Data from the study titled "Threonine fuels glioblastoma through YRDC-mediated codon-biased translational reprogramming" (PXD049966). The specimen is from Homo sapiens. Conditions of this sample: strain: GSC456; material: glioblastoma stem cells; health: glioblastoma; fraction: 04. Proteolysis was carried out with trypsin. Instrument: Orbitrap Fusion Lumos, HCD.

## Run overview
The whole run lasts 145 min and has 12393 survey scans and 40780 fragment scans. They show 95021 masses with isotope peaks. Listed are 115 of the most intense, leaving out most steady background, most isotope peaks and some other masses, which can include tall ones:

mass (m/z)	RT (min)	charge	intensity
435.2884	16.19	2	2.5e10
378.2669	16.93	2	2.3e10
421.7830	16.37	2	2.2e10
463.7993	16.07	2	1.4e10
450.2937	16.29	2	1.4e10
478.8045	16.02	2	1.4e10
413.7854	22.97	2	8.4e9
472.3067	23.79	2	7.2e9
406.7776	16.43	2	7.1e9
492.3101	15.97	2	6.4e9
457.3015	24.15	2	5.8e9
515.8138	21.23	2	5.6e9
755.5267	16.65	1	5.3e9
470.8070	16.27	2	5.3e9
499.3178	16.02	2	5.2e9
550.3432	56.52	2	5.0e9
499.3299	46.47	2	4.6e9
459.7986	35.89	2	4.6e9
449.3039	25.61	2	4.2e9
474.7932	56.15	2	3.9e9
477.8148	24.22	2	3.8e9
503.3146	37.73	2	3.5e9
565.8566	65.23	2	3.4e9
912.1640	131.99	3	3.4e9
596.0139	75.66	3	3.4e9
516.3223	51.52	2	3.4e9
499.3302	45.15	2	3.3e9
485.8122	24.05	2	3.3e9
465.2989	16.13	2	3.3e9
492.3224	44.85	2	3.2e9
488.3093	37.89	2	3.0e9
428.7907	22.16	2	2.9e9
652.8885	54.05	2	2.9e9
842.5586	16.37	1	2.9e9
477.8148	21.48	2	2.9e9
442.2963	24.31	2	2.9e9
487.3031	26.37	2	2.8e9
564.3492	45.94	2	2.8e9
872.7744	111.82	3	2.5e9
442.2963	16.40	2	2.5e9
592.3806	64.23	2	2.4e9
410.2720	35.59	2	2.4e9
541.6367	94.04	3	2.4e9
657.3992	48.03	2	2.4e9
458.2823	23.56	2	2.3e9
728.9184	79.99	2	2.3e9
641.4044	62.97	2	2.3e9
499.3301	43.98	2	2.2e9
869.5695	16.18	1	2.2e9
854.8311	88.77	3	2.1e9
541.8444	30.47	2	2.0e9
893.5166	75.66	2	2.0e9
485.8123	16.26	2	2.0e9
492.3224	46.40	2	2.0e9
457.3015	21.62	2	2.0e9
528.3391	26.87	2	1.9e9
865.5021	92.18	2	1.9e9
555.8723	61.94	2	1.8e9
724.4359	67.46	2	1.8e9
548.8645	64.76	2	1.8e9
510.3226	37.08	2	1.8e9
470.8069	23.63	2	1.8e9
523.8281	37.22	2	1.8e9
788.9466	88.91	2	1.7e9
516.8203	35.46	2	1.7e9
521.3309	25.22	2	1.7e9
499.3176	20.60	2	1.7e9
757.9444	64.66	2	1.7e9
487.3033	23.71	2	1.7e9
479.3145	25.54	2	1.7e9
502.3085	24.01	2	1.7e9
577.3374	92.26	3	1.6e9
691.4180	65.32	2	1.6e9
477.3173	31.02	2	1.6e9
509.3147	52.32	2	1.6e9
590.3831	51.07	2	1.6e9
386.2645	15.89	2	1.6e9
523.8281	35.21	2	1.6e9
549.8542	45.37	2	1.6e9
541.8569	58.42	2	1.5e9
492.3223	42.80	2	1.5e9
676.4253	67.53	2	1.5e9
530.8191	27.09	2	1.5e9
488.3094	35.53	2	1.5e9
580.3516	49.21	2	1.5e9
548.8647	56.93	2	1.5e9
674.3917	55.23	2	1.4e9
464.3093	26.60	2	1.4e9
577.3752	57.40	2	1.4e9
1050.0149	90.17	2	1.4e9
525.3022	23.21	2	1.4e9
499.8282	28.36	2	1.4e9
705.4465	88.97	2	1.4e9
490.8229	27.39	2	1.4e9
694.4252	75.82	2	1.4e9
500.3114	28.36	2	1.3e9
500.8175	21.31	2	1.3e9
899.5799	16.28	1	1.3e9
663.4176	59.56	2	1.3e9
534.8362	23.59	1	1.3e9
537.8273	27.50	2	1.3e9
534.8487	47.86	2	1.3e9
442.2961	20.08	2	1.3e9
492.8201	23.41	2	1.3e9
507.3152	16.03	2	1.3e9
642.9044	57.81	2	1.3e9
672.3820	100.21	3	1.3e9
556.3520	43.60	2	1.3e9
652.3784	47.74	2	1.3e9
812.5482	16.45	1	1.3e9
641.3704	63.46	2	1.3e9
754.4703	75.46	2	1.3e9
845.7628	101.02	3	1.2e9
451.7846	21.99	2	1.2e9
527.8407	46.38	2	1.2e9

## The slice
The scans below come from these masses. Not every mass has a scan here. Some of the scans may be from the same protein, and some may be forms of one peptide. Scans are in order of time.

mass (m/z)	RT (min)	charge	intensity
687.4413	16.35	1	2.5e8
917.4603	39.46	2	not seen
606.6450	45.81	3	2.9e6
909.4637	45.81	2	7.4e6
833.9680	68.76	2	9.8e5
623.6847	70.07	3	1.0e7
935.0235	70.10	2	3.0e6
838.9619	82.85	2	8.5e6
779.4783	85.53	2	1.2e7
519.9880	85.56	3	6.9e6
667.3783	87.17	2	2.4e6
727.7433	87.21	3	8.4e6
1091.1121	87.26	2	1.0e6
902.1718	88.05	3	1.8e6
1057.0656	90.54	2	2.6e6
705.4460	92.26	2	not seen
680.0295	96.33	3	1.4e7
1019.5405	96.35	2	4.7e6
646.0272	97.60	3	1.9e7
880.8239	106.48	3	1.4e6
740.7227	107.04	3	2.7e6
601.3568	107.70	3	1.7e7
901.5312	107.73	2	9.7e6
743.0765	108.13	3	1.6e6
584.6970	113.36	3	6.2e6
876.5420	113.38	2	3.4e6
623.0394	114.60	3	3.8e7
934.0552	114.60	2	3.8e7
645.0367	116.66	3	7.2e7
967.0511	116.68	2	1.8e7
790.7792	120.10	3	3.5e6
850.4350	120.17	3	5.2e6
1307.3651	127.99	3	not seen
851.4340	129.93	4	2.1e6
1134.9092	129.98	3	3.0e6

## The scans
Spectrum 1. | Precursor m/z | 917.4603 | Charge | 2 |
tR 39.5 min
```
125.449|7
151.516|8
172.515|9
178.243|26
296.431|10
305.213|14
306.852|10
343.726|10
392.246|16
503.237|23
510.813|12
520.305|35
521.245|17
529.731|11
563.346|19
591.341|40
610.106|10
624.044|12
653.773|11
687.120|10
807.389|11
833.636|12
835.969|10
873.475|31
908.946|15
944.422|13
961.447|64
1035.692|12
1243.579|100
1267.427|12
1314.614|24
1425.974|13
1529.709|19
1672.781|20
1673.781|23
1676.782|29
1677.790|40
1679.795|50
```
ID: (+304.21)-SQAPGQPGASQW(+15.99)GSR, speculative
From: DAZ-associated protein 1 (DAZAP1, Q96EP5), if the peptide is right
Peak annotations:
  305.213 whole tag
  392.246 b1
  503.237 y4-H2O
  520.305 b2
  521.245 y4
  563.346 a3
  591.341 b3
  873.475 b6
  908.946 precursor-NH3²⁺
  944.422 y9-NH3
  961.447 y9
  1243.579 y12
  1314.614 y13

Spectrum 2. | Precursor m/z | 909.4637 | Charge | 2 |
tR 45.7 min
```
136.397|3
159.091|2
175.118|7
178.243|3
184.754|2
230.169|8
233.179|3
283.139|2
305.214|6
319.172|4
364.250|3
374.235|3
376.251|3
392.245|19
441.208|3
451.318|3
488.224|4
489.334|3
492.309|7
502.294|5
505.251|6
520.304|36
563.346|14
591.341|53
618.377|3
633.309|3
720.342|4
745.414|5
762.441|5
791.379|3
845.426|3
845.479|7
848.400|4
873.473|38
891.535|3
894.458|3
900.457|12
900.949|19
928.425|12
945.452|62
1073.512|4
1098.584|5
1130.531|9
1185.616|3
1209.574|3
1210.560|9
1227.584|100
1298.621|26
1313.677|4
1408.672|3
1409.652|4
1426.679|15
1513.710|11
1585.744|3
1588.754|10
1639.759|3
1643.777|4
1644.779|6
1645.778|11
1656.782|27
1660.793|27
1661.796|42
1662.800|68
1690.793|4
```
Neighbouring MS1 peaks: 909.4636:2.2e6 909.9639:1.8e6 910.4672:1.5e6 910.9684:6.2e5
ID: (+304.21)-SQAPGQPGASQWGSR, firm
From: DAZ-associated protein 1 (DAZAP1, Q96EP5)
Peak annotations:
  159.091 W immonium
  175.118 y1
  283.139 PGQ internal
  305.214 whole tag
  319.172 y3
  364.250 a1
  392.245 b1
  441.208 PGASQ internal
  488.224 y4-NH3
  492.309 a2
  502.294 b2-H2O
  505.251 y4
  520.304 b2
  563.346 a3
  591.341 b3
  633.309 y5
  720.342 y6
  745.414 b5
  791.379 y7
  845.479 a6
  848.400 y8
  873.473 b6
  900.457 precursor-H2O²⁺
  900.949 precursor-NH3²⁺
  928.425 y9-NH3
  945.452 y9
  1073.512 y10
  1098.584 b9
  1130.531 y11
  1185.616 b10
  1209.574 y12-H2O
  1210.560 y12-NH3
  1227.584 y12
  1298.621 y13
  1313.677 b11
  1408.672 y14-H2O
  1409.652 y14-NH3
  1426.679 y14

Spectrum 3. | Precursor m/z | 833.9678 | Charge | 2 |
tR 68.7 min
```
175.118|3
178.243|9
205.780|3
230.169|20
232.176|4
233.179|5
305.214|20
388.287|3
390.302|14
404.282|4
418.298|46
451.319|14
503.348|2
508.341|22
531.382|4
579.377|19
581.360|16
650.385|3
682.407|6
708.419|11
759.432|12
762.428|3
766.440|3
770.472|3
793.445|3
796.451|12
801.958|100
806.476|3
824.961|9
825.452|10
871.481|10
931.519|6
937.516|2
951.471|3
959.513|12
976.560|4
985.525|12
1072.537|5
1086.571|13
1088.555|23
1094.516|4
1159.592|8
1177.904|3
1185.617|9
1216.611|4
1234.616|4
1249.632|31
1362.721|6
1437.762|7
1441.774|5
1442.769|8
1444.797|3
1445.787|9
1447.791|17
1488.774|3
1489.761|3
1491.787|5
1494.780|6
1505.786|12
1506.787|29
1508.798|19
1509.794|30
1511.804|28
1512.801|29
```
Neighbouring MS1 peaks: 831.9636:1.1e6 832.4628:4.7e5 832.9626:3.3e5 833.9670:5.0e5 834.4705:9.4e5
ID: (+304.21)-IYTNYEAGK(+304.21), firm
From: Glutathione S-transferase P (GSTP1, P09211)
Peak annotations:
  305.214 whole tag
  390.302 a1
  418.298 b1
  451.319 y1
  508.341 y2
  579.377 y3
  581.360 b2
  682.407 b3
  708.419 y4
  796.451 b4
  824.961 precursor-H2O²⁺
  825.452 precursor-NH3²⁺
  871.481 y5
  931.519 a5
  959.513 b5
  985.525 y6
  1086.571 y7
  1088.555 b6
  1159.592 b7
  1216.611 b8
  1249.632 y8

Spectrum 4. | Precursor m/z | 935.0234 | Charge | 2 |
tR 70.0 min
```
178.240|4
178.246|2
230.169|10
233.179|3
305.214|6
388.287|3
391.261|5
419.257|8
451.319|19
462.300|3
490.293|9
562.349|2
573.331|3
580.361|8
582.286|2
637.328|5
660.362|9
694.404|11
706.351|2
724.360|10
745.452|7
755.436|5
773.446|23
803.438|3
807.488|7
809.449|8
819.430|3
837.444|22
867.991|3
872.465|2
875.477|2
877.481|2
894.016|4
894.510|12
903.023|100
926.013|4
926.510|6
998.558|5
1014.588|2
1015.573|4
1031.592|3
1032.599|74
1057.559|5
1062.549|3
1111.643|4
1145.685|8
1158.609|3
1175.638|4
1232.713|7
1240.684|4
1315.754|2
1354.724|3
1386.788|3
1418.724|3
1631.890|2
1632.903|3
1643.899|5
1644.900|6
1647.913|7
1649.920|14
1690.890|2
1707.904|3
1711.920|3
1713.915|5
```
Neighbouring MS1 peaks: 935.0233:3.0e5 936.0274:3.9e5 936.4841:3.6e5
ID: (+304.21)-NAM(+15.99)SLPQLNEK(+304.21), firm
From: Cdc42 effector protein 4 (CDC42EP4, Q9H3Q1)
Peak annotations:
  305.214 whole tag
  391.261 a1
  419.257 b1
  451.319 y1
  462.300 a2
  490.293 b2
  562.349 y2-H2O
  573.331 b3-CH4SO
  580.361 y2
  582.286 PQLNE internal
  637.328 b3
  660.362 b4-CH4SO
  694.404 y3
  706.351 b4-H2O
  724.360 b4
  773.446 b5-CH4SO
  807.488 y4
  809.449 a5
  819.430 b5-H2O
  837.444 b5
  903.023 precursor-CH4SO²⁺
  926.013 precursor-H2O²⁺
  926.510 precursor-NH3²⁺
  998.558 b7-CH4SO
  1014.588 y6-H2O
  1015.573 y6-NH3
  1032.599 y6
  1062.549 b7
  1111.643 b8-CH4SO
  1145.685 y7
  1158.609 b8-NH3
  1175.638 b8
  1232.713 y8
  1315.754 y9-CH4SO
  1354.724 b10-CH4SO
  1386.788 y10-CH4SO
  1418.724 b10

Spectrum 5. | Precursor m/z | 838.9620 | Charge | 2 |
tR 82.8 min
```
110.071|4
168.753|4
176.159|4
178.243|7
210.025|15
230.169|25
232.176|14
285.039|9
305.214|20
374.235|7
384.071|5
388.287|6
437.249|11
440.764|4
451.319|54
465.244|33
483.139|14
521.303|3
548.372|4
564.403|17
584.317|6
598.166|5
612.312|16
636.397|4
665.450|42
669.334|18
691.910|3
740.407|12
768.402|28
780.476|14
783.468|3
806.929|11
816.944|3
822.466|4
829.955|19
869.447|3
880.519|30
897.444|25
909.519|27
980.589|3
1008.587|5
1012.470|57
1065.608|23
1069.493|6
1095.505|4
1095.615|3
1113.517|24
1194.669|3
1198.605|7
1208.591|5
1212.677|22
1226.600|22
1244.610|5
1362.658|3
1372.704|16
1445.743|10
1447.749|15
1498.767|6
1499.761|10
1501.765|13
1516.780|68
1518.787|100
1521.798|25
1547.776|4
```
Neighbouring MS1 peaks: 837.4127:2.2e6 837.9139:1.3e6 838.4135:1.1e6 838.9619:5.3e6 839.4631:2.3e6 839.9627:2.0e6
ID: (+304.21)-C(+57.02)FGVEDTLK(+304.21), firm
From: Eukaryotic peptide chain release factor subunit 1 (ETF1, P62495)
Peak annotations:
  305.214 whole tag
  437.249 a1
  451.319 y1
  465.244 b1
  564.403 y2
  584.317 a2
  612.312 b2
  665.450 y3
  669.334 b3
  740.407 a4
  768.402 b4
  780.476 y4
  829.955 precursor-H2O²⁺
  869.447 a5
  897.444 b5
  909.519 y5
  1008.587 y6
  1012.470 b6
  1065.608 y7
  1095.505 b7-H2O
  1113.517 b7
  1194.669 y8-H2O
  1198.605 a8
  1208.591 b8-H2O
  1212.677 y8
  1226.600 b8

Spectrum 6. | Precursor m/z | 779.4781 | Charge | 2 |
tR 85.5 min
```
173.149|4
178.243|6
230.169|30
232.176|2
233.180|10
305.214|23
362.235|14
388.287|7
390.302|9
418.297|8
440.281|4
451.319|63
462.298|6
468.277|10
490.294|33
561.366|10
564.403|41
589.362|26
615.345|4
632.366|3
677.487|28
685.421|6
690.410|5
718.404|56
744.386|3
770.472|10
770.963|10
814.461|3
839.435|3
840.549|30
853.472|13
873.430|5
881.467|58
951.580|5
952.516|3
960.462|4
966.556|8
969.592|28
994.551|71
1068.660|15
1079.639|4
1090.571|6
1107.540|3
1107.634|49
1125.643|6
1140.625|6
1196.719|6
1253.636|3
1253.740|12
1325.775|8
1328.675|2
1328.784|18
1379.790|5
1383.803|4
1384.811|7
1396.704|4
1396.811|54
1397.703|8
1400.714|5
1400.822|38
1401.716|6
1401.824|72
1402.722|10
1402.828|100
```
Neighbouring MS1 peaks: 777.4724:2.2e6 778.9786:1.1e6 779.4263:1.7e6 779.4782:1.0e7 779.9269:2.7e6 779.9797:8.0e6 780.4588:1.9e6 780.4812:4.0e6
ID: (+304.21)-GQVEYLLK(+304.21), firm
From: Chromobox protein homolog 5 (CBX5, P45973)
Peak annotations:
  305.214 whole tag
  362.235 b1
  451.319 y1
  462.298 a2
  490.294 b2
  561.366 a3
  564.403 y2
  589.362 b3
  677.487 y3
  690.410 a4
  718.404 b4
  770.472 precursor-H2O²⁺
  770.963 precursor-NH3²⁺
  840.549 y4
  853.472 a5
  881.467 b5
  951.580 y5-H2O
  966.556 a6
  969.592 y5
  994.551 b6
  1068.660 y6
  1079.639 a7
  1107.634 b7
  1196.719 y7

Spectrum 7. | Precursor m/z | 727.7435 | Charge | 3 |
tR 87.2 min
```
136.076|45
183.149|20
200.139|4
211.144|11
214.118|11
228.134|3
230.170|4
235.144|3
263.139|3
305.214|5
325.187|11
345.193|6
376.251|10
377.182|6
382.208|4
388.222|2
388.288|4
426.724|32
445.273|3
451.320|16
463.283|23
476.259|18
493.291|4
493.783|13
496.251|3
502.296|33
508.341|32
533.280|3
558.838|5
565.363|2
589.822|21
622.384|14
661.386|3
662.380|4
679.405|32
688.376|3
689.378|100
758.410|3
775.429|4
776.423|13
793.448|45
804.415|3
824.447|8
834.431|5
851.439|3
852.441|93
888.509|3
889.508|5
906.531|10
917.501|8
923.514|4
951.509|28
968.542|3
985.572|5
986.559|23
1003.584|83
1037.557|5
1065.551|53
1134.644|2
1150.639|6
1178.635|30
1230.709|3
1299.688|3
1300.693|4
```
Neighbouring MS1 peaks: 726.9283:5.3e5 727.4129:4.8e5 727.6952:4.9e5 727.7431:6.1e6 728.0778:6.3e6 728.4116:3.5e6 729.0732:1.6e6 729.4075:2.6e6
ID: (+304.21)-ASPEYVNLPINGNGK(+304.21), firm
From: Glutathione S-transferase P (GSTP1, P09211)
Peak annotations:
  136.076 Y immonium
  183.149 LP-CO internal
  200.139 NL-CO internal
  211.144 LP internal
  214.118 VN internal
  228.134 NL internal
  235.144 YV-CO internal
  263.139 YV internal
  305.214 whole tag
  325.187 NLP internal
  376.251 b1
  377.182 YVN internal
  382.208 PING internal
  445.273 b2-H2O
  451.320 y1
  463.283 b2
  493.783 y7-NH3²⁺
  496.251 PINGN internal
  502.296 y7²⁺
  508.341 y2
  558.838 y8²⁺
  622.384 y3
  661.386 a4
  662.380 y4-NH3
  679.405 y4
  689.378 b4
  776.423 y5-NH3
  793.448 y5
  824.447 a5
  834.431 b5-H2O
  852.441 b5
  889.508 y6-NH3
  906.531 y6
  923.514 a6
  951.509 b6
  986.559 y7-NH3
  1003.584 y7
  1037.557 a7
  1065.551 b7
  1150.639 a8
  1178.635 b8
  1230.709 y9

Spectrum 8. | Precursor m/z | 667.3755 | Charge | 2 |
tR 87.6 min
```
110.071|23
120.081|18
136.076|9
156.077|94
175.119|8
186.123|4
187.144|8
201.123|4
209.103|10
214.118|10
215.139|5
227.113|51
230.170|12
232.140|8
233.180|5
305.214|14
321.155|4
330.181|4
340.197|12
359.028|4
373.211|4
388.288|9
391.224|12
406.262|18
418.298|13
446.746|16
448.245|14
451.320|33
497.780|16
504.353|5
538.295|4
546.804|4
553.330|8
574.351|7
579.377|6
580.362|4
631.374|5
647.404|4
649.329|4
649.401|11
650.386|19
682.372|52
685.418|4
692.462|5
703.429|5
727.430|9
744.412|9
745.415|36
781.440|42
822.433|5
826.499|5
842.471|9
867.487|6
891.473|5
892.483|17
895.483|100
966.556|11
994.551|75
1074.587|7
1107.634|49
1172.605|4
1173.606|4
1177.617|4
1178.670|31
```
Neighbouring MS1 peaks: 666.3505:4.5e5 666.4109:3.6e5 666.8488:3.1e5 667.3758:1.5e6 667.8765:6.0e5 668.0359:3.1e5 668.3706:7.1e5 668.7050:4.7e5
ID: (+304.21)-TFEVNVLAH, firm
From: Estradiol 17-beta-dehydrogenase 11 (HSD17B11, Q8NBQ5)
Peak annotations:
  110.071 H immonium
  120.081 F immonium
  156.077 y1
  186.123 VN-CO internal
  209.103 y2-H2O
  214.118 VN internal
  227.113 y2
  305.214 whole tag
  340.197 y3
  406.262 b1
  553.330 b2
  682.372 b3
  781.440 b4
  867.487 a5
  895.483 b5
  966.556 a6
  994.551 b6
  1107.634 b7
  1178.670 b8

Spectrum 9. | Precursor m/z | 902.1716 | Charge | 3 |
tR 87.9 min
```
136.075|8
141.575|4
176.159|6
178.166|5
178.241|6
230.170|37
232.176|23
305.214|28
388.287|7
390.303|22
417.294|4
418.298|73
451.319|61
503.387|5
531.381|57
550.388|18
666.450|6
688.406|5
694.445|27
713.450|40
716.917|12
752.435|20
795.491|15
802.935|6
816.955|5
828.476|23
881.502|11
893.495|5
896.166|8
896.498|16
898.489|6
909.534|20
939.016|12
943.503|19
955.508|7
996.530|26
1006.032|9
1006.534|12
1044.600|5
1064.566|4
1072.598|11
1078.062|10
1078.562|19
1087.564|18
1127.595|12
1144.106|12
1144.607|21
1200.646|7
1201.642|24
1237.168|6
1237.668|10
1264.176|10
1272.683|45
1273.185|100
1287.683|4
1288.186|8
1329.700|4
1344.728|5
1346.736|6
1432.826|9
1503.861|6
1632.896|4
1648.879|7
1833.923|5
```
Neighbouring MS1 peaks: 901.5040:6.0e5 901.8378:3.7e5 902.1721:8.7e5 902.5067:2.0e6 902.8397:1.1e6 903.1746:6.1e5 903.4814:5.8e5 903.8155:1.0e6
ID: (+304.21)-LIYTNYEAGK(+304.21)DDYVK(+304.21), firm
From: Glutathione S-transferase P (GSTP1, P09211)
Peak annotations:
  136.075 Y immonium
  305.214 whole tag
  390.303 a1
  418.298 b1
  451.319 y1
  503.387 a2
  531.381 b2
  550.388 y2
  666.450 a3
  688.406 y6²⁺
  694.445 b3
  713.450 y3
  716.917 y7²⁺
  752.435 y8²⁺
  795.491 b4
  816.955 y9²⁺
  828.476 y4
  881.502 b10²⁺
  896.166 precursor-H2O³⁺
  896.498 precursor-NH3³⁺
  898.489 y10²⁺
  909.534 b5
  939.016 b11²⁺
  943.503 y5
  955.508 y11²⁺
  996.530 b12²⁺
  1006.032 y12²⁺
  1006.534 y12²⁺ iso1
  1044.600 a6
  1072.598 b6
  1078.062 b13²⁺
  1078.562 y13-H2O²⁺
  1087.564 y13²⁺
  1127.595 b14²⁺
  1144.106 y14²⁺
  1144.607 y14²⁺ iso1
  1201.642 b7
  1272.683 b8
  1329.700 b9
  1432.826 y7
  1503.861 y8
  1632.896 y9

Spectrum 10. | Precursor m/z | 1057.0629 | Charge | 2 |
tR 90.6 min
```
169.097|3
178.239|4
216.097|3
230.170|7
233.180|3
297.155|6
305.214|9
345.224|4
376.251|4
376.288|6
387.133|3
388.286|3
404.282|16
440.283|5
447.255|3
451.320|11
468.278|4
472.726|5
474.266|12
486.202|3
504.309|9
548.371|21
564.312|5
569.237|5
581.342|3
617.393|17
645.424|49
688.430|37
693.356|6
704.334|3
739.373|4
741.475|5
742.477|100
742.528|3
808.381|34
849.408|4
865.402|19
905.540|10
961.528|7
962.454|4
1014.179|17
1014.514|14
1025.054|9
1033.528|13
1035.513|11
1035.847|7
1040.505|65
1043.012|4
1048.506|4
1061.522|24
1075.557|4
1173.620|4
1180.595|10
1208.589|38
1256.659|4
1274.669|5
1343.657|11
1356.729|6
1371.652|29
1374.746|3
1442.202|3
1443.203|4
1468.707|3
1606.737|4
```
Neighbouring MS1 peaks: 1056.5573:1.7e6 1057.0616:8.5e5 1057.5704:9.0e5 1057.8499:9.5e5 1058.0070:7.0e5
ID: (+304.21)-VC(+57.02)EDGPVFYPPPK(+304.21), firm
From: Ribonuclease T2 (RNASET2, O00584)
Peak annotations:
  305.214 whole tag
  376.288 a1
  404.282 b1
  451.320 y1
  548.371 y2
  564.312 b2
  645.424 y3
  693.356 b3
  742.477 y4
  808.381 b4
  865.402 b5
  905.540 y5
  962.454 b6
  1033.528 a7
  1061.522 b7
  1180.595 a8
  1208.589 b8
  1343.657 a9
  1371.652 b9
  1468.707 b10

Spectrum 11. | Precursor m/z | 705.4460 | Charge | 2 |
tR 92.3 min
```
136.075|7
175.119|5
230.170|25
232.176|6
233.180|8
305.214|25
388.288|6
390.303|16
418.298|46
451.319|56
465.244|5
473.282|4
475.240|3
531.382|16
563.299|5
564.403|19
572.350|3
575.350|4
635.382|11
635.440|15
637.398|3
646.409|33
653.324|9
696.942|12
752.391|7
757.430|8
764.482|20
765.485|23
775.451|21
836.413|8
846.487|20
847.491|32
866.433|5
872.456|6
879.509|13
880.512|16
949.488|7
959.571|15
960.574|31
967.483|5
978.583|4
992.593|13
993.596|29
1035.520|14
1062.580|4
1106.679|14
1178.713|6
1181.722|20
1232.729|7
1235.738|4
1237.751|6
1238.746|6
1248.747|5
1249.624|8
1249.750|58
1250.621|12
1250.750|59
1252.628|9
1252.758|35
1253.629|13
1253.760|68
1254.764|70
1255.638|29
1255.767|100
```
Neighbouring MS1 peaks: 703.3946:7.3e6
ID: (+304.21)-LLDEALK(+304.21), good; alternatively (+304.21)-ILDEALK(+304.21), speculative
From: Sarcoplasmic/endoplasmic reticulum calcium ATPase 3 (ATP2A3, Q93084) (or a close relative)
Peak annotations (first sequence):
  305.214 whole tag
  390.303 a1
  418.298 b1
  451.319 y1
  531.382 b2
  564.403 y2
  635.440 y3
  646.409 b3
  764.482 y4
  775.451 b4
  846.487 b5
  879.509 y5
  959.571 b6
  992.593 y6

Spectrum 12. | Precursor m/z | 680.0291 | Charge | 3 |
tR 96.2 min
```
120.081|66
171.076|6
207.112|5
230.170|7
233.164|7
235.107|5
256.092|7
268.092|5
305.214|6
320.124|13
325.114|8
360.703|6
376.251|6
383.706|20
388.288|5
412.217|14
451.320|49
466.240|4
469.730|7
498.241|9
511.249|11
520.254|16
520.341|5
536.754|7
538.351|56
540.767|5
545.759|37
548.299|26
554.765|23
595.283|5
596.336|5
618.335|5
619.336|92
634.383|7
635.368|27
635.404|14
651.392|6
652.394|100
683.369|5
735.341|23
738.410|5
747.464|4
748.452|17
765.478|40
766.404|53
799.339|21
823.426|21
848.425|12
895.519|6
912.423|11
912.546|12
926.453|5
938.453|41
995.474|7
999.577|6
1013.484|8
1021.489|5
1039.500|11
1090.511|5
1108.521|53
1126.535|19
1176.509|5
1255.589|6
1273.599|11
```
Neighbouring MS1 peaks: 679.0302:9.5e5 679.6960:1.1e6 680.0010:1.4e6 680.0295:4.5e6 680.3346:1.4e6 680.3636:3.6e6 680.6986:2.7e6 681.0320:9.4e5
ID: (+304.21)-AGDAFGDTSFLNSK(+304.21), firm
From: Cdc42 effector protein 4 (CDC42EP4, Q9H3Q1)
Peak annotations:
  120.081 F immonium
  207.112 SF-CO internal
  235.107 SF internal
  305.214 whole tag
  320.124 FGD internal
  376.251 b1
  451.320 y1
  520.341 y2-H2O
  538.351 y2
  548.299 b3
  619.336 b4
  634.383 y3-H2O
  635.368 y3-NH3
  652.394 y3
  738.410 a5
  747.464 y4-H2O
  748.452 y4-NH3
  765.478 y4
  766.404 b5
  823.426 b6
  895.519 y5-NH3
  912.546 y5
  938.453 b7
  999.577 y6
  1021.489 b8-H2O
  1039.500 b8
  1108.521 b9-H2O
  1126.535 b9
  1255.589 b10-H2O
  1273.599 b10

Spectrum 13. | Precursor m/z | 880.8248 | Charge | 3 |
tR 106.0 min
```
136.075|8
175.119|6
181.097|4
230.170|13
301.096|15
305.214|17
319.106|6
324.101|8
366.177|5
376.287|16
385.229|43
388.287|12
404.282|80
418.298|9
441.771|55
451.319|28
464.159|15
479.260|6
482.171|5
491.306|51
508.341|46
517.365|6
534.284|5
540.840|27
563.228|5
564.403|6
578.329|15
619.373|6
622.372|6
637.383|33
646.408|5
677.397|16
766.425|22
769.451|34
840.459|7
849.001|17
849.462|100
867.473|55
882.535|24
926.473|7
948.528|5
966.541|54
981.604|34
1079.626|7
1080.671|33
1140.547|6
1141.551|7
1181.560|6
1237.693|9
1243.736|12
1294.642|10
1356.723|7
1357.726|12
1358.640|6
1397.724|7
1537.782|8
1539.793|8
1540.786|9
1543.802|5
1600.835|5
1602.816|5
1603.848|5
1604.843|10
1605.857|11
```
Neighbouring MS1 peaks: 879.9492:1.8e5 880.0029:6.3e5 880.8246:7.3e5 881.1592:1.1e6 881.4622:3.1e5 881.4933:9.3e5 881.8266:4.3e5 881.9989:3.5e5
ID: (+304.21)-VPPNGLVVYC(+57.02)GTIVTEEGK(+304.21), firm
From: Eukaryotic peptide chain release factor subunit 1 (ETF1, P62495)
Peak annotations:
  136.075 Y immonium
  301.096 C(+57.02)GT-H2O internal
  305.214 whole tag
  319.106 C(+57.02)GT internal
  324.101 YC(+57.02) internal
  366.177 PPNG internal
  376.287 a1
  404.282 b1
  451.319 y1
  479.260 PPNGL internal
  482.171 YC(+57.02)GT internal
  508.341 y2
  578.329 PPNGLV internal
  619.373 y3-H2O
  637.383 y3
  766.425 y4
  769.451 b5
  849.462 y5-H2O
  867.473 y5
  882.535 b6
  948.528 y6-H2O
  966.541 y6
  981.604 b7
  1079.626 y7
  1080.671 b8
  1237.693 y9
  1243.736 b9
  1397.724 y10

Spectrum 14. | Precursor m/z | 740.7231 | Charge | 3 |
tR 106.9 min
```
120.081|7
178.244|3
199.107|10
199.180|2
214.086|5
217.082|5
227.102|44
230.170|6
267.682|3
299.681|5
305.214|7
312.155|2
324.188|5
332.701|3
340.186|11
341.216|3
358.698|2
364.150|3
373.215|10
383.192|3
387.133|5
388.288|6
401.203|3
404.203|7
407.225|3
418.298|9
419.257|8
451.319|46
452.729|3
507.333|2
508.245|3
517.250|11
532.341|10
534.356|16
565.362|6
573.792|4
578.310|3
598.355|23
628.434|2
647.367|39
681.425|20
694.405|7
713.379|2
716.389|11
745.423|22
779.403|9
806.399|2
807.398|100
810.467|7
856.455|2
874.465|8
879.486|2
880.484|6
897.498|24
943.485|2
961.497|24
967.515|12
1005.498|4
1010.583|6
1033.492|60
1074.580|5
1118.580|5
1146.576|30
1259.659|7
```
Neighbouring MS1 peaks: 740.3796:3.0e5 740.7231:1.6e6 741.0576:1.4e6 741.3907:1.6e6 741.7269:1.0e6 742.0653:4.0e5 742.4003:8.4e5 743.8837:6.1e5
ID: (+304.21)-NLDC(+57.02)PELISEFM(+15.99)K(+304.21), firm
From: Chromobox protein homolog 5 (CBX5, P45973)
Peak annotations:
  120.081 F immonium
  199.107 PE-CO internal
  217.082 SE internal
  227.102 PE internal
  267.682 y2-CH4SO²⁺
  299.681 y2²⁺
  305.214 whole tag
  340.186 PEL internal
  341.216 y3-CH4SO²⁺
  364.150 SEF internal
  373.215 y3²⁺
  387.133 C(+57.02)PE internal
  419.257 b1
  451.319 y1
  532.341 b2
  534.356 y2-CH4SO
  598.355 y2
  647.367 b3
  681.425 y3-CH4SO
  745.423 y3
  779.403 a4
  807.398 b4
  810.467 y4-CH4SO
  856.455 y4-H2O
  874.465 y4
  897.498 y5-CH4SO
  943.485 y5-H2O
  961.497 y5
  1005.498 a6
  1010.583 y6-CH4SO
  1033.492 b6
  1074.580 y6
  1118.580 a7
  1146.576 b7
  1259.659 b8

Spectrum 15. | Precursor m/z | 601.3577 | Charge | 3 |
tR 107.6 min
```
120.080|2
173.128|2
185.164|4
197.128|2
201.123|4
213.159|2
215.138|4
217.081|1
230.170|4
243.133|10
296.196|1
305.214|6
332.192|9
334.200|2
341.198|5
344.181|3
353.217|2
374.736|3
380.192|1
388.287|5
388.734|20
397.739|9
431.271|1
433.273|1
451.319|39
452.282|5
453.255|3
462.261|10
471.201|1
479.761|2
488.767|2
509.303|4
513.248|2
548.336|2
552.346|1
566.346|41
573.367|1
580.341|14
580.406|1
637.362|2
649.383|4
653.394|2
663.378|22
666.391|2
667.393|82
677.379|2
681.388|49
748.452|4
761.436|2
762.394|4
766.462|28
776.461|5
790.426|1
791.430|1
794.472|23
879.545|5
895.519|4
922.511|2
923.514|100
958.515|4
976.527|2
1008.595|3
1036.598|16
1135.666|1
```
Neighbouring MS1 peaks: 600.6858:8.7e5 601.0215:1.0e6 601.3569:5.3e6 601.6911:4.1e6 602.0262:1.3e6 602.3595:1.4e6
ID: (+304.21)-FGATLEIVTDK(+304.21), firm
From: Eukaryotic peptide chain release factor subunit 1 (ETF1, P62495)
Peak annotations:
  120.080 F immonium
  173.128 VT-CO internal
  185.164 IV-CO internal
  197.128 TL-H2O internal
  201.123 VT internal
  213.159 IV internal
  215.138 TL internal
  217.081 TD internal
  243.133 LE internal
  305.214 whole tag
  334.200 y3²⁺
  344.181 TLE internal
  431.271 y5-H2O²⁺
  451.319 y1
  452.282 b1
  509.303 b2
  548.336 y2-H2O
  552.346 a3
  566.346 y2
  580.341 b3
  649.383 y3-H2O
  653.394 a4
  663.378 b4-H2O
  667.393 y3
  681.388 b4
  748.452 y4-H2O
  766.462 y4
  776.461 b5-H2O
  794.472 b5
  879.545 y5
  895.519 a6
  923.514 b6
  1008.595 y6
  1036.598 b7
  1135.666 b8

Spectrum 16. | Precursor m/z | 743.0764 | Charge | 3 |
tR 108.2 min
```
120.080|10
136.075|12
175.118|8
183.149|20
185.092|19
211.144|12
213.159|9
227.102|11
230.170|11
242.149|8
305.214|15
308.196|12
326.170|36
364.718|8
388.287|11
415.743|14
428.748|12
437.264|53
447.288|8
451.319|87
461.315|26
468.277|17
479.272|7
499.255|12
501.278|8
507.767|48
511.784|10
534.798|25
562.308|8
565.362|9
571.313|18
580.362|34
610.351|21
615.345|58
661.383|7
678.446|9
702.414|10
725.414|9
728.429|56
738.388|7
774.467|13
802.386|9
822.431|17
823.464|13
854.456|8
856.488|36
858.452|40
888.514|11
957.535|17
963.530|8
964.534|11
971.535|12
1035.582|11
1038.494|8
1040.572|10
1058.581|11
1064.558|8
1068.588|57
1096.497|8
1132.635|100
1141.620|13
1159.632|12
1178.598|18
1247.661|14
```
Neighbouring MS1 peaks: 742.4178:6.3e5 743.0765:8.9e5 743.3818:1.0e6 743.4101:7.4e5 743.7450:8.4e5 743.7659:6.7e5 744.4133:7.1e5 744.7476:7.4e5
ID: (+304.21)-YFLQTTTPLDYEK(+304.21), firm
From: Protocadherin-1 (PCDH1, Q08174)
Peak annotations:
  120.080 F immonium
  136.075 Y immonium
  183.149 PL-CO internal
  211.144 PL internal
  242.149 LQ internal
  305.214 whole tag
  326.170 PLD internal
  451.319 y1
  468.277 b1
  534.798 y6²⁺
  580.362 y2
  615.345 b2
  725.414 y3-H2O
  728.429 b3
  856.488 b4
  858.452 y4
  957.535 b5
  971.535 y5
  1040.572 b6-H2O
  1058.581 b6
  1068.588 y6
  1141.620 b7-H2O
  1159.632 b7

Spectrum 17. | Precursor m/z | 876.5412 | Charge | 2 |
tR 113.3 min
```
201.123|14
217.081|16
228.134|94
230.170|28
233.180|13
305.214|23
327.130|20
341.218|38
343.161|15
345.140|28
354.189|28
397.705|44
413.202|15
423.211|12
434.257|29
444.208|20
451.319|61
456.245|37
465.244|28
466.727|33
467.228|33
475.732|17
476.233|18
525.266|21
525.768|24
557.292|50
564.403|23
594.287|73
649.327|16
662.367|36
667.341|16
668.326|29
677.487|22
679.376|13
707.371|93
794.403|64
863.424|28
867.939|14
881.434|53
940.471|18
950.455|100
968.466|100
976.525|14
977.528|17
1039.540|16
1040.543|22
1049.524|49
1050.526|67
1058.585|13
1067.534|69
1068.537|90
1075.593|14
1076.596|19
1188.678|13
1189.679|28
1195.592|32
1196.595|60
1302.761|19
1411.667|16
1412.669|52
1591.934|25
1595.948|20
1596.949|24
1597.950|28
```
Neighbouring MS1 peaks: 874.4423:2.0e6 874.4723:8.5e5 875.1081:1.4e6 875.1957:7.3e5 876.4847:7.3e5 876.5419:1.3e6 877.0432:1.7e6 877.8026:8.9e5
ID: (+304.21)-ELDLNSVLLK(+304.21), good
From: Ribonuclease T2 (RNASET2, O00584)
Peak annotations:
  305.214 whole tag
  434.257 b1
  451.319 y1
  564.403 y2
  662.367 b3
  677.487 y3
  976.525 b6
  977.528 b6 iso1
  1075.593 b7
  1188.678 b8

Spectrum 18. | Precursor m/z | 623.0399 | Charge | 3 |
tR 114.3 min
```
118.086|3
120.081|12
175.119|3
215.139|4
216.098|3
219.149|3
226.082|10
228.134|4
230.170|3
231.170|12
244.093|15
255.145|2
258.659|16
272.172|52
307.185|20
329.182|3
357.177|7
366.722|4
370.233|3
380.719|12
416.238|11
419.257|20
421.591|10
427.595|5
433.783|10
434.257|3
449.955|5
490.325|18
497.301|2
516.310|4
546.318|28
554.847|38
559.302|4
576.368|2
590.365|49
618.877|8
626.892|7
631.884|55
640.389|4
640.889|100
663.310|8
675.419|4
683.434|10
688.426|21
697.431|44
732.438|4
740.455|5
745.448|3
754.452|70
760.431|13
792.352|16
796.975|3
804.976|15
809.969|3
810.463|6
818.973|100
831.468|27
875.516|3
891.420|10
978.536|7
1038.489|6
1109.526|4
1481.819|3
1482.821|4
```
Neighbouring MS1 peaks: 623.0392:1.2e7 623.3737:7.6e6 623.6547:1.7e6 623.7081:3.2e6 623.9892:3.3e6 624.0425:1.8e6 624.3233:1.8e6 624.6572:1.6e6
ID: (+304.21)-EK(+304.21)LEATINELV, firm
From: Thioredoxin (TXN, P10599)
Peak annotations:
  118.086 y1
  215.139 TI internal
  216.098 NE-CO internal
  226.082 NE-H2O internal
  228.134 IN internal
  231.170 y2
  244.093 NE internal
  329.182 TIN internal
  357.177 INE internal
  433.783 b2²⁺
  434.257 b1
  490.325 b3²⁺
  554.847 b4²⁺
  590.365 b5²⁺
  631.884 b6-H2O²⁺
  640.889 b6²⁺
  688.426 b7-H2O²⁺
  697.431 b7²⁺
  745.448 b8-H2O²⁺
  754.452 b8²⁺
  809.969 b9-H2O²⁺
  810.463 b9-NH3²⁺
  818.973 b9²⁺
  875.516 b10²⁺

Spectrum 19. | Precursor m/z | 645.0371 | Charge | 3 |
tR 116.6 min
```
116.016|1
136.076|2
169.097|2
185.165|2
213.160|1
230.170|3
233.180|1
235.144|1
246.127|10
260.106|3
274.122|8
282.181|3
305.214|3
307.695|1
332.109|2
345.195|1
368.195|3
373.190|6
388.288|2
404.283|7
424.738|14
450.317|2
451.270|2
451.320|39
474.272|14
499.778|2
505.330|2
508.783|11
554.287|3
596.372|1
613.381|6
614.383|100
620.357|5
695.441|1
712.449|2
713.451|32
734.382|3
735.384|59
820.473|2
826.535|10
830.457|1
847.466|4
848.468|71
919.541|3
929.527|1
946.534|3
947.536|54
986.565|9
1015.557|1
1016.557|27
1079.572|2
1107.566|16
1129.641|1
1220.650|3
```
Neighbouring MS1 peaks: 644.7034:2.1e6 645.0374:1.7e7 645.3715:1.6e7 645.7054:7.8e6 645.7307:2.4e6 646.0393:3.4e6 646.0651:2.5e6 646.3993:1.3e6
ID: (+304.21)-VTDDLVC(+57.02)LVYK(+304.21), firm
From: Signal recognition particle 9 kDa protein (SRP9, P49458)
Peak annotations:
  136.076 Y immonium
  185.165 LV-CO internal
  213.160 LV internal
  246.127 C(+57.02)L-CO internal
  260.106 VC(+57.02) internal
  274.122 C(+57.02)L internal
  305.214 whole tag
  307.695 y2²⁺
  332.109 TDD internal
  373.190 LVC(+57.02) internal
  404.283 b1
  451.320 y1
  505.330 b2
  596.372 y2-H2O
  614.383 y2
  620.357 b3
  695.441 y3-H2O
  713.451 y3
  735.384 b4
  820.473 a5
  826.535 y4
  830.457 b5-H2O
  848.468 b5
  919.541 a6
  929.527 b6-H2O
  947.536 b6
  986.565 y5
  1079.572 a7
  1107.566 b7
  1220.650 b8

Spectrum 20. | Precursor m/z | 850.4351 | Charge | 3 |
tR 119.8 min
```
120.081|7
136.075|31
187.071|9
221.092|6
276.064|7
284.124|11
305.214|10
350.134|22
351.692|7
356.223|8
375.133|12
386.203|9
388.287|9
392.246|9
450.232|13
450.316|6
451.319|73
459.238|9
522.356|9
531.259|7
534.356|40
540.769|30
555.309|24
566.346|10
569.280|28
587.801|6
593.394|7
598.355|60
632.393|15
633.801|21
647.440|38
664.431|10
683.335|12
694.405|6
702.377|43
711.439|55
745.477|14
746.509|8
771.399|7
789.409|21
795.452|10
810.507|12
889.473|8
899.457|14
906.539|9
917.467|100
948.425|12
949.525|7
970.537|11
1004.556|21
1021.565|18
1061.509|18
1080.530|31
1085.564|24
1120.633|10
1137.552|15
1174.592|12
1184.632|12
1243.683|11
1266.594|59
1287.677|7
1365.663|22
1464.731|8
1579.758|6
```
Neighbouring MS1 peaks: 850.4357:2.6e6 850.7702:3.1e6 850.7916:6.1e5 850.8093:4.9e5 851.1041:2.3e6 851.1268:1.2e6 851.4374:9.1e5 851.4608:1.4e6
ID: (+304.21)-SYFSQYGEVVDC(+57.02)VIM(+15.99)K(+304.21), firm
From: DAZ-associated protein 1 (DAZAP1, Q96EP5)
Peak annotations:
  120.081 F immonium
  136.075 Y immonium
  187.071 GE internal
  221.092 YG internal
  276.064 DC(+57.02) internal
  305.214 whole tag
  350.134 YGE internal
  356.223 y3²⁺
  375.133 VDC(+57.02) internal
  392.246 b1
  451.319 y1
  534.356 y2-CH4SO
  555.309 b2
  598.355 y2
  647.440 y3-CH4SO
  694.405 y3-NH3
  702.377 b3
  711.439 y3
  746.509 y4-CH4SO
  771.399 b4-H2O
  789.409 b4
  810.507 y4
  889.473 a5
  899.457 b5-H2O
  906.539 y5-CH4SO
  917.467 b5
  970.537 y5
  1021.565 y6-CH4SO
  1080.530 b6
  1085.564 y6
  1120.633 y7-CH4SO
  1137.552 b7
  1184.632 y7
  1266.594 b8
  1365.663 b9
  1464.731 b10
  1579.758 b11
Probable second peptide in the scan: (+304.21)-SYDYDLIIIGGGSGGLAAAK(+304.21) (3+), giving y2 522.356, y3 593.394, y4 664.431, b5 948.425, b6 1061.509, b7 1174.592, b8 1287.677

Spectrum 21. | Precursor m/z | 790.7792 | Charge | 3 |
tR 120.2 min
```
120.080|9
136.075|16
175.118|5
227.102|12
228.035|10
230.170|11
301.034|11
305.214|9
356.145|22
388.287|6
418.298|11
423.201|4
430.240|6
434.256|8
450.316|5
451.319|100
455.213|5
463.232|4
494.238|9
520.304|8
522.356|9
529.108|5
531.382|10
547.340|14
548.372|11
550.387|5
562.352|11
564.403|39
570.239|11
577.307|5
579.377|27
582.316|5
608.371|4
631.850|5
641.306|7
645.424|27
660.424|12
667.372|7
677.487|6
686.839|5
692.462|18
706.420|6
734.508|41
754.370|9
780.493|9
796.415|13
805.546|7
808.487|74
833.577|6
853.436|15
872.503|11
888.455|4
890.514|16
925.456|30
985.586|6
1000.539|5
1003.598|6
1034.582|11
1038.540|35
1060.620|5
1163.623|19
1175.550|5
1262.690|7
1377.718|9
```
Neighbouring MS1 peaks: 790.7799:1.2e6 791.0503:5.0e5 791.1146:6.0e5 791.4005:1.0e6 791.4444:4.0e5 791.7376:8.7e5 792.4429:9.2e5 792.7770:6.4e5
ID: (+304.21)-LLNYPEEVDC(+57.02)VGLIK(+304.21), firm
From: Centrosomal protein of 44 kDa (CEP44, Q9C0F1)
Peak annotations:
  136.075 Y immonium
  227.102 PE internal
  305.214 whole tag
  356.145 PEE internal
  418.298 b1
  451.319 y1
  455.213 PEEV internal
  531.382 b2
  564.403 y2
  570.239 PEEVD internal
  645.424 b3
  677.487 y3
  734.508 y4
  780.493 a4
  808.487 b4
  833.577 y5
  1034.582 b6
  1163.623 b7
  1262.690 b8
  1377.718 b9

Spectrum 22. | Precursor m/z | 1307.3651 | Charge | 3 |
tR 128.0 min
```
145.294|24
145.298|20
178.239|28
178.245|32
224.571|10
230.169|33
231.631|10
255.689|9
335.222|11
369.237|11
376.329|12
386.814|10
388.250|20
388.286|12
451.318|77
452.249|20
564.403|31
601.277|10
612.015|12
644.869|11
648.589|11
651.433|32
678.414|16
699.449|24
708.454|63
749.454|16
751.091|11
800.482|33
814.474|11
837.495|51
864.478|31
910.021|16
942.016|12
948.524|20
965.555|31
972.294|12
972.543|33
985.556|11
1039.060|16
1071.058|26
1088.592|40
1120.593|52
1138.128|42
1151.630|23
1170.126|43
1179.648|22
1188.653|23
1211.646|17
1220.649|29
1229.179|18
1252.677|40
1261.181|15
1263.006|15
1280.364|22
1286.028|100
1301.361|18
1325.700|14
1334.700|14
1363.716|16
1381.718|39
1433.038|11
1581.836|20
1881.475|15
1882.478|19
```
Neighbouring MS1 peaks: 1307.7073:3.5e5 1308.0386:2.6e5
ID: (+304.21)-M(+15.99)LLADQGQSWK(+304.21)EEVVTVETWQEGSLK(+304.21), firm
From: Glutathione S-transferase P (GSTP1, P09211)
Peak annotations:
  451.318 y1
  452.249 b1
  564.403 y2
  651.433 y3
  678.414 b3
  708.454 y4
  749.454 b4
  800.482 b5-CH4SO
  837.495 y5
  864.478 b5
  942.016 b11²⁺
  948.524 y6-NH3
  965.555 y6
  985.556 b7-CH4SO
  1071.058 b13²⁺
  1120.593 b14²⁺
  1151.630 y7
  1170.126 b15²⁺
  1211.646 b16-H2O²⁺
  1220.649 b16²⁺
  1252.677 y8
  1261.181 b17-H2O²⁺
  1286.028 precursor-CH4SO³⁺
  1301.361 precursor-H2O³⁺
  1325.700 b18-H2O²⁺
  1334.700 b18²⁺
  1363.716 y9-H2O
  1381.718 y9
  1581.836 y11

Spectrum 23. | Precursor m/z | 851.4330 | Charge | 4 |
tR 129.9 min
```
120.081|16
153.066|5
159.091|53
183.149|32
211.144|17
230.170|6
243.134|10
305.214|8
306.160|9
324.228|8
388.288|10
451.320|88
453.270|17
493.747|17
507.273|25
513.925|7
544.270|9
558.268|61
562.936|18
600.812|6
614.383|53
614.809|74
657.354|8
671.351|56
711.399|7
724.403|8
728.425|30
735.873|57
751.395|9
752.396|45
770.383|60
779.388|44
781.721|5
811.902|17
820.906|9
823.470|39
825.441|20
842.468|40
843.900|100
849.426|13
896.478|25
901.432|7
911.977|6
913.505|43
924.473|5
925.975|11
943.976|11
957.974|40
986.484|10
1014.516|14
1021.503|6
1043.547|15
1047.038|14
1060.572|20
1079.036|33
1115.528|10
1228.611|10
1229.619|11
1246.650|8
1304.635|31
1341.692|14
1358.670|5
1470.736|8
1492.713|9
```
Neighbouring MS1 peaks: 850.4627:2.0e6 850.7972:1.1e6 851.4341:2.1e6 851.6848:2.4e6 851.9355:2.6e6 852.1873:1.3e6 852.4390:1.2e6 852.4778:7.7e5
ID: (+304.21)-ETGQEHELIESM(+15.99)PLLEWFANNYK(+304.21), firm
From: Eukaryotic peptide chain release factor subunit 1 (ETF1, P62495)
Peak annotations:
  120.081 F immonium
  159.091 W immonium
  183.149 PL-CO internal
  211.144 PL internal
  243.134 EL internal
  305.214 whole tag
  324.228 PLL internal
  451.320 y1
  453.270 PLLE internal
  493.747 b6²⁺
  558.268 b7²⁺
  614.383 y2
  614.809 b8²⁺
  671.351 b9²⁺
  711.399 y3-NH3
  728.425 y3
  735.873 b10²⁺
  770.383 b11-H2O²⁺
  779.388 b11²⁺
  825.441 y4-NH3
  842.468 y4
  843.900 b12-H2O²⁺
  849.426 b5
  896.478 y5-NH3
  901.432 b13²⁺
  913.505 y5
  957.974 b14²⁺
  986.484 b6
  1014.516 b15²⁺
  1043.547 y6-NH3
  1060.572 y6
  1079.036 b16²⁺
  1115.528 b7
  1228.611 b8
  1229.619 y7-NH3
  1246.650 y7
  1341.692 b9
  1358.670 y8-NH3
  1470.736 b10

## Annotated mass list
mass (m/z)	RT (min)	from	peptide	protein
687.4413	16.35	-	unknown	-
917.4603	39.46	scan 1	(+304.21)-SQAPGQPGASQW(+15.99)GSR (only a guess)	DAZAP1, if the peptide is right
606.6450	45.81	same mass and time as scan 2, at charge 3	(+304.21)-SQAPGQPGASQWGSR	DAZAP1
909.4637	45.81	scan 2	(+304.21)-SQAPGQPGASQWGSR	DAZAP1
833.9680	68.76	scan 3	(+304.21)-IYTNYEAGK(+304.21)	GSTP1
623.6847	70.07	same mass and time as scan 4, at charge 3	(+304.21)-NAM(+15.99)SLPQLNEK(+304.21)	CDC42EP4
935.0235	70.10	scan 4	(+304.21)-NAM(+15.99)SLPQLNEK(+304.21)	CDC42EP4
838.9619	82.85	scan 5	(+304.21)-C(+57.02)FGVEDTLK(+304.21)	ETF1
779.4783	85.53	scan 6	(+304.21)-GQVEYLLK(+304.21)	CBX5
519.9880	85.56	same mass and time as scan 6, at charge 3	(+304.21)-GQVEYLLK(+304.21)	CBX5
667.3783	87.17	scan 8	(+304.21)-TFEVNVLAH	HSD17B11
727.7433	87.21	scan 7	(+304.21)-ASPEYVNLPINGNGK(+304.21)	GSTP1
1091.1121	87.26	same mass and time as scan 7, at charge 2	(+304.21)-ASPEYVNLPINGNGK(+304.21)	GSTP1
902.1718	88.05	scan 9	(+304.21)-LIYTNYEAGK(+304.21)DDYVK(+304.21)	GSTP1
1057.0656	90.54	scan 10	(+304.21)-VC(+57.02)EDGPVFYPPPK(+304.21)	RNASET2
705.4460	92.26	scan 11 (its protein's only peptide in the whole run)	(+304.21)-LLDEALK(+304.21)	ATP2A3 (or a close relative) (rests on one peptide)
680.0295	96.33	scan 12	(+304.21)-AGDAFGDTSFLNSK(+304.21)	CDC42EP4
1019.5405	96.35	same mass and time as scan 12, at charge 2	(+304.21)-AGDAFGDTSFLNSK(+304.21)	CDC42EP4
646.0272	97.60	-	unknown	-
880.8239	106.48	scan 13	(+304.21)-VPPNGLVVYC(+57.02)GTIVTEEGK(+304.21)	ETF1
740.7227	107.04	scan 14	(+304.21)-NLDC(+57.02)PELISEFM(+15.99)K(+304.21)	CBX5
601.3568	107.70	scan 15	(+304.21)-FGATLEIVTDK(+304.21)	ETF1
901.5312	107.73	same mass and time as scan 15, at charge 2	(+304.21)-FGATLEIVTDK(+304.21)	ETF1
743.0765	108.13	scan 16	(+304.21)-YFLQTTTPLDYEK(+304.21)	PCDH1
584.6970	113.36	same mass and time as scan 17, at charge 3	(+304.21)-ELDLNSVLLK(+304.21)	RNASET2
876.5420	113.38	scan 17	(+304.21)-ELDLNSVLLK(+304.21)	RNASET2
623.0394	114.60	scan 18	(+304.21)-EK(+304.21)LEATINELV	TXN
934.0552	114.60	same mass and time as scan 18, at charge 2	(+304.21)-EK(+304.21)LEATINELV	TXN
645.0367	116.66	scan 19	(+304.21)-VTDDLVC(+57.02)LVYK(+304.21)	SRP9
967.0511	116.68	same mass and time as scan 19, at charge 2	(+304.21)-VTDDLVC(+57.02)LVYK(+304.21)	SRP9
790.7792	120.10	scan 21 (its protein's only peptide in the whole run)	(+304.21)-LLNYPEEVDC(+57.02)VGLIK(+304.21)	CEP44 (rests on one peptide)
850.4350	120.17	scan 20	(+304.21)-SYFSQYGEVVDC(+57.02)VIM(+15.99)K(+304.21)	DAZAP1
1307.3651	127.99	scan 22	(+304.21)-M(+15.99)LLADQGQSWK(+304.21)EEVVTVETWQEGSLK(+304.21)	GSTP1
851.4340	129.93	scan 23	(+304.21)-ETGQEHELIESM(+15.99)PLLEWFANNYK(+304.21)	ETF1
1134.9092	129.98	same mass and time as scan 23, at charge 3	(+304.21)-ETGQEHELIESM(+15.99)PLLEWFANNYK(+304.21)	ETF1

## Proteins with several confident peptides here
- Scans 2 and 20: 2 peptides of DAZ-associated protein 1 (DAZAP1, Q96EP5). These scans cover residues 28-43 and 195-209 of its 407 residues. Scan 1 may belong here too.
- Scans 3, 7, 9 and 22: 4 peptides of Glutathione S-transferase P (GSTP1, P09211). These scans cover residues 20-45, 107-121 and 195-209 of its 210 residues.
- Scans 4 and 12: 2 peptides of Cdc42 effector protein 4 (CDC42EP4, Q9H3Q1). These scans cover residues 43-56 and 115-125 of its 356 residues.
- Scans 5, 13, 15 and 23: 4 peptides of Eukaryotic peptide chain release factor subunit 1 (ETF1, P62495). These scans cover residues 88-106, 302-310, 361-383 and 385-395 of its 437 residues.
- Scans 6 and 14: 2 peptides of Chromobox protein homolog 5 (CBX5, P45973). These scans cover residues 33-40 and 56-68 of its 191 residues.
- Scans 10 and 17: 2 peptides of Ribonuclease T2 (RNASET2, O00584). These scans cover residues 144-153 and 240-252 of its 256 residues.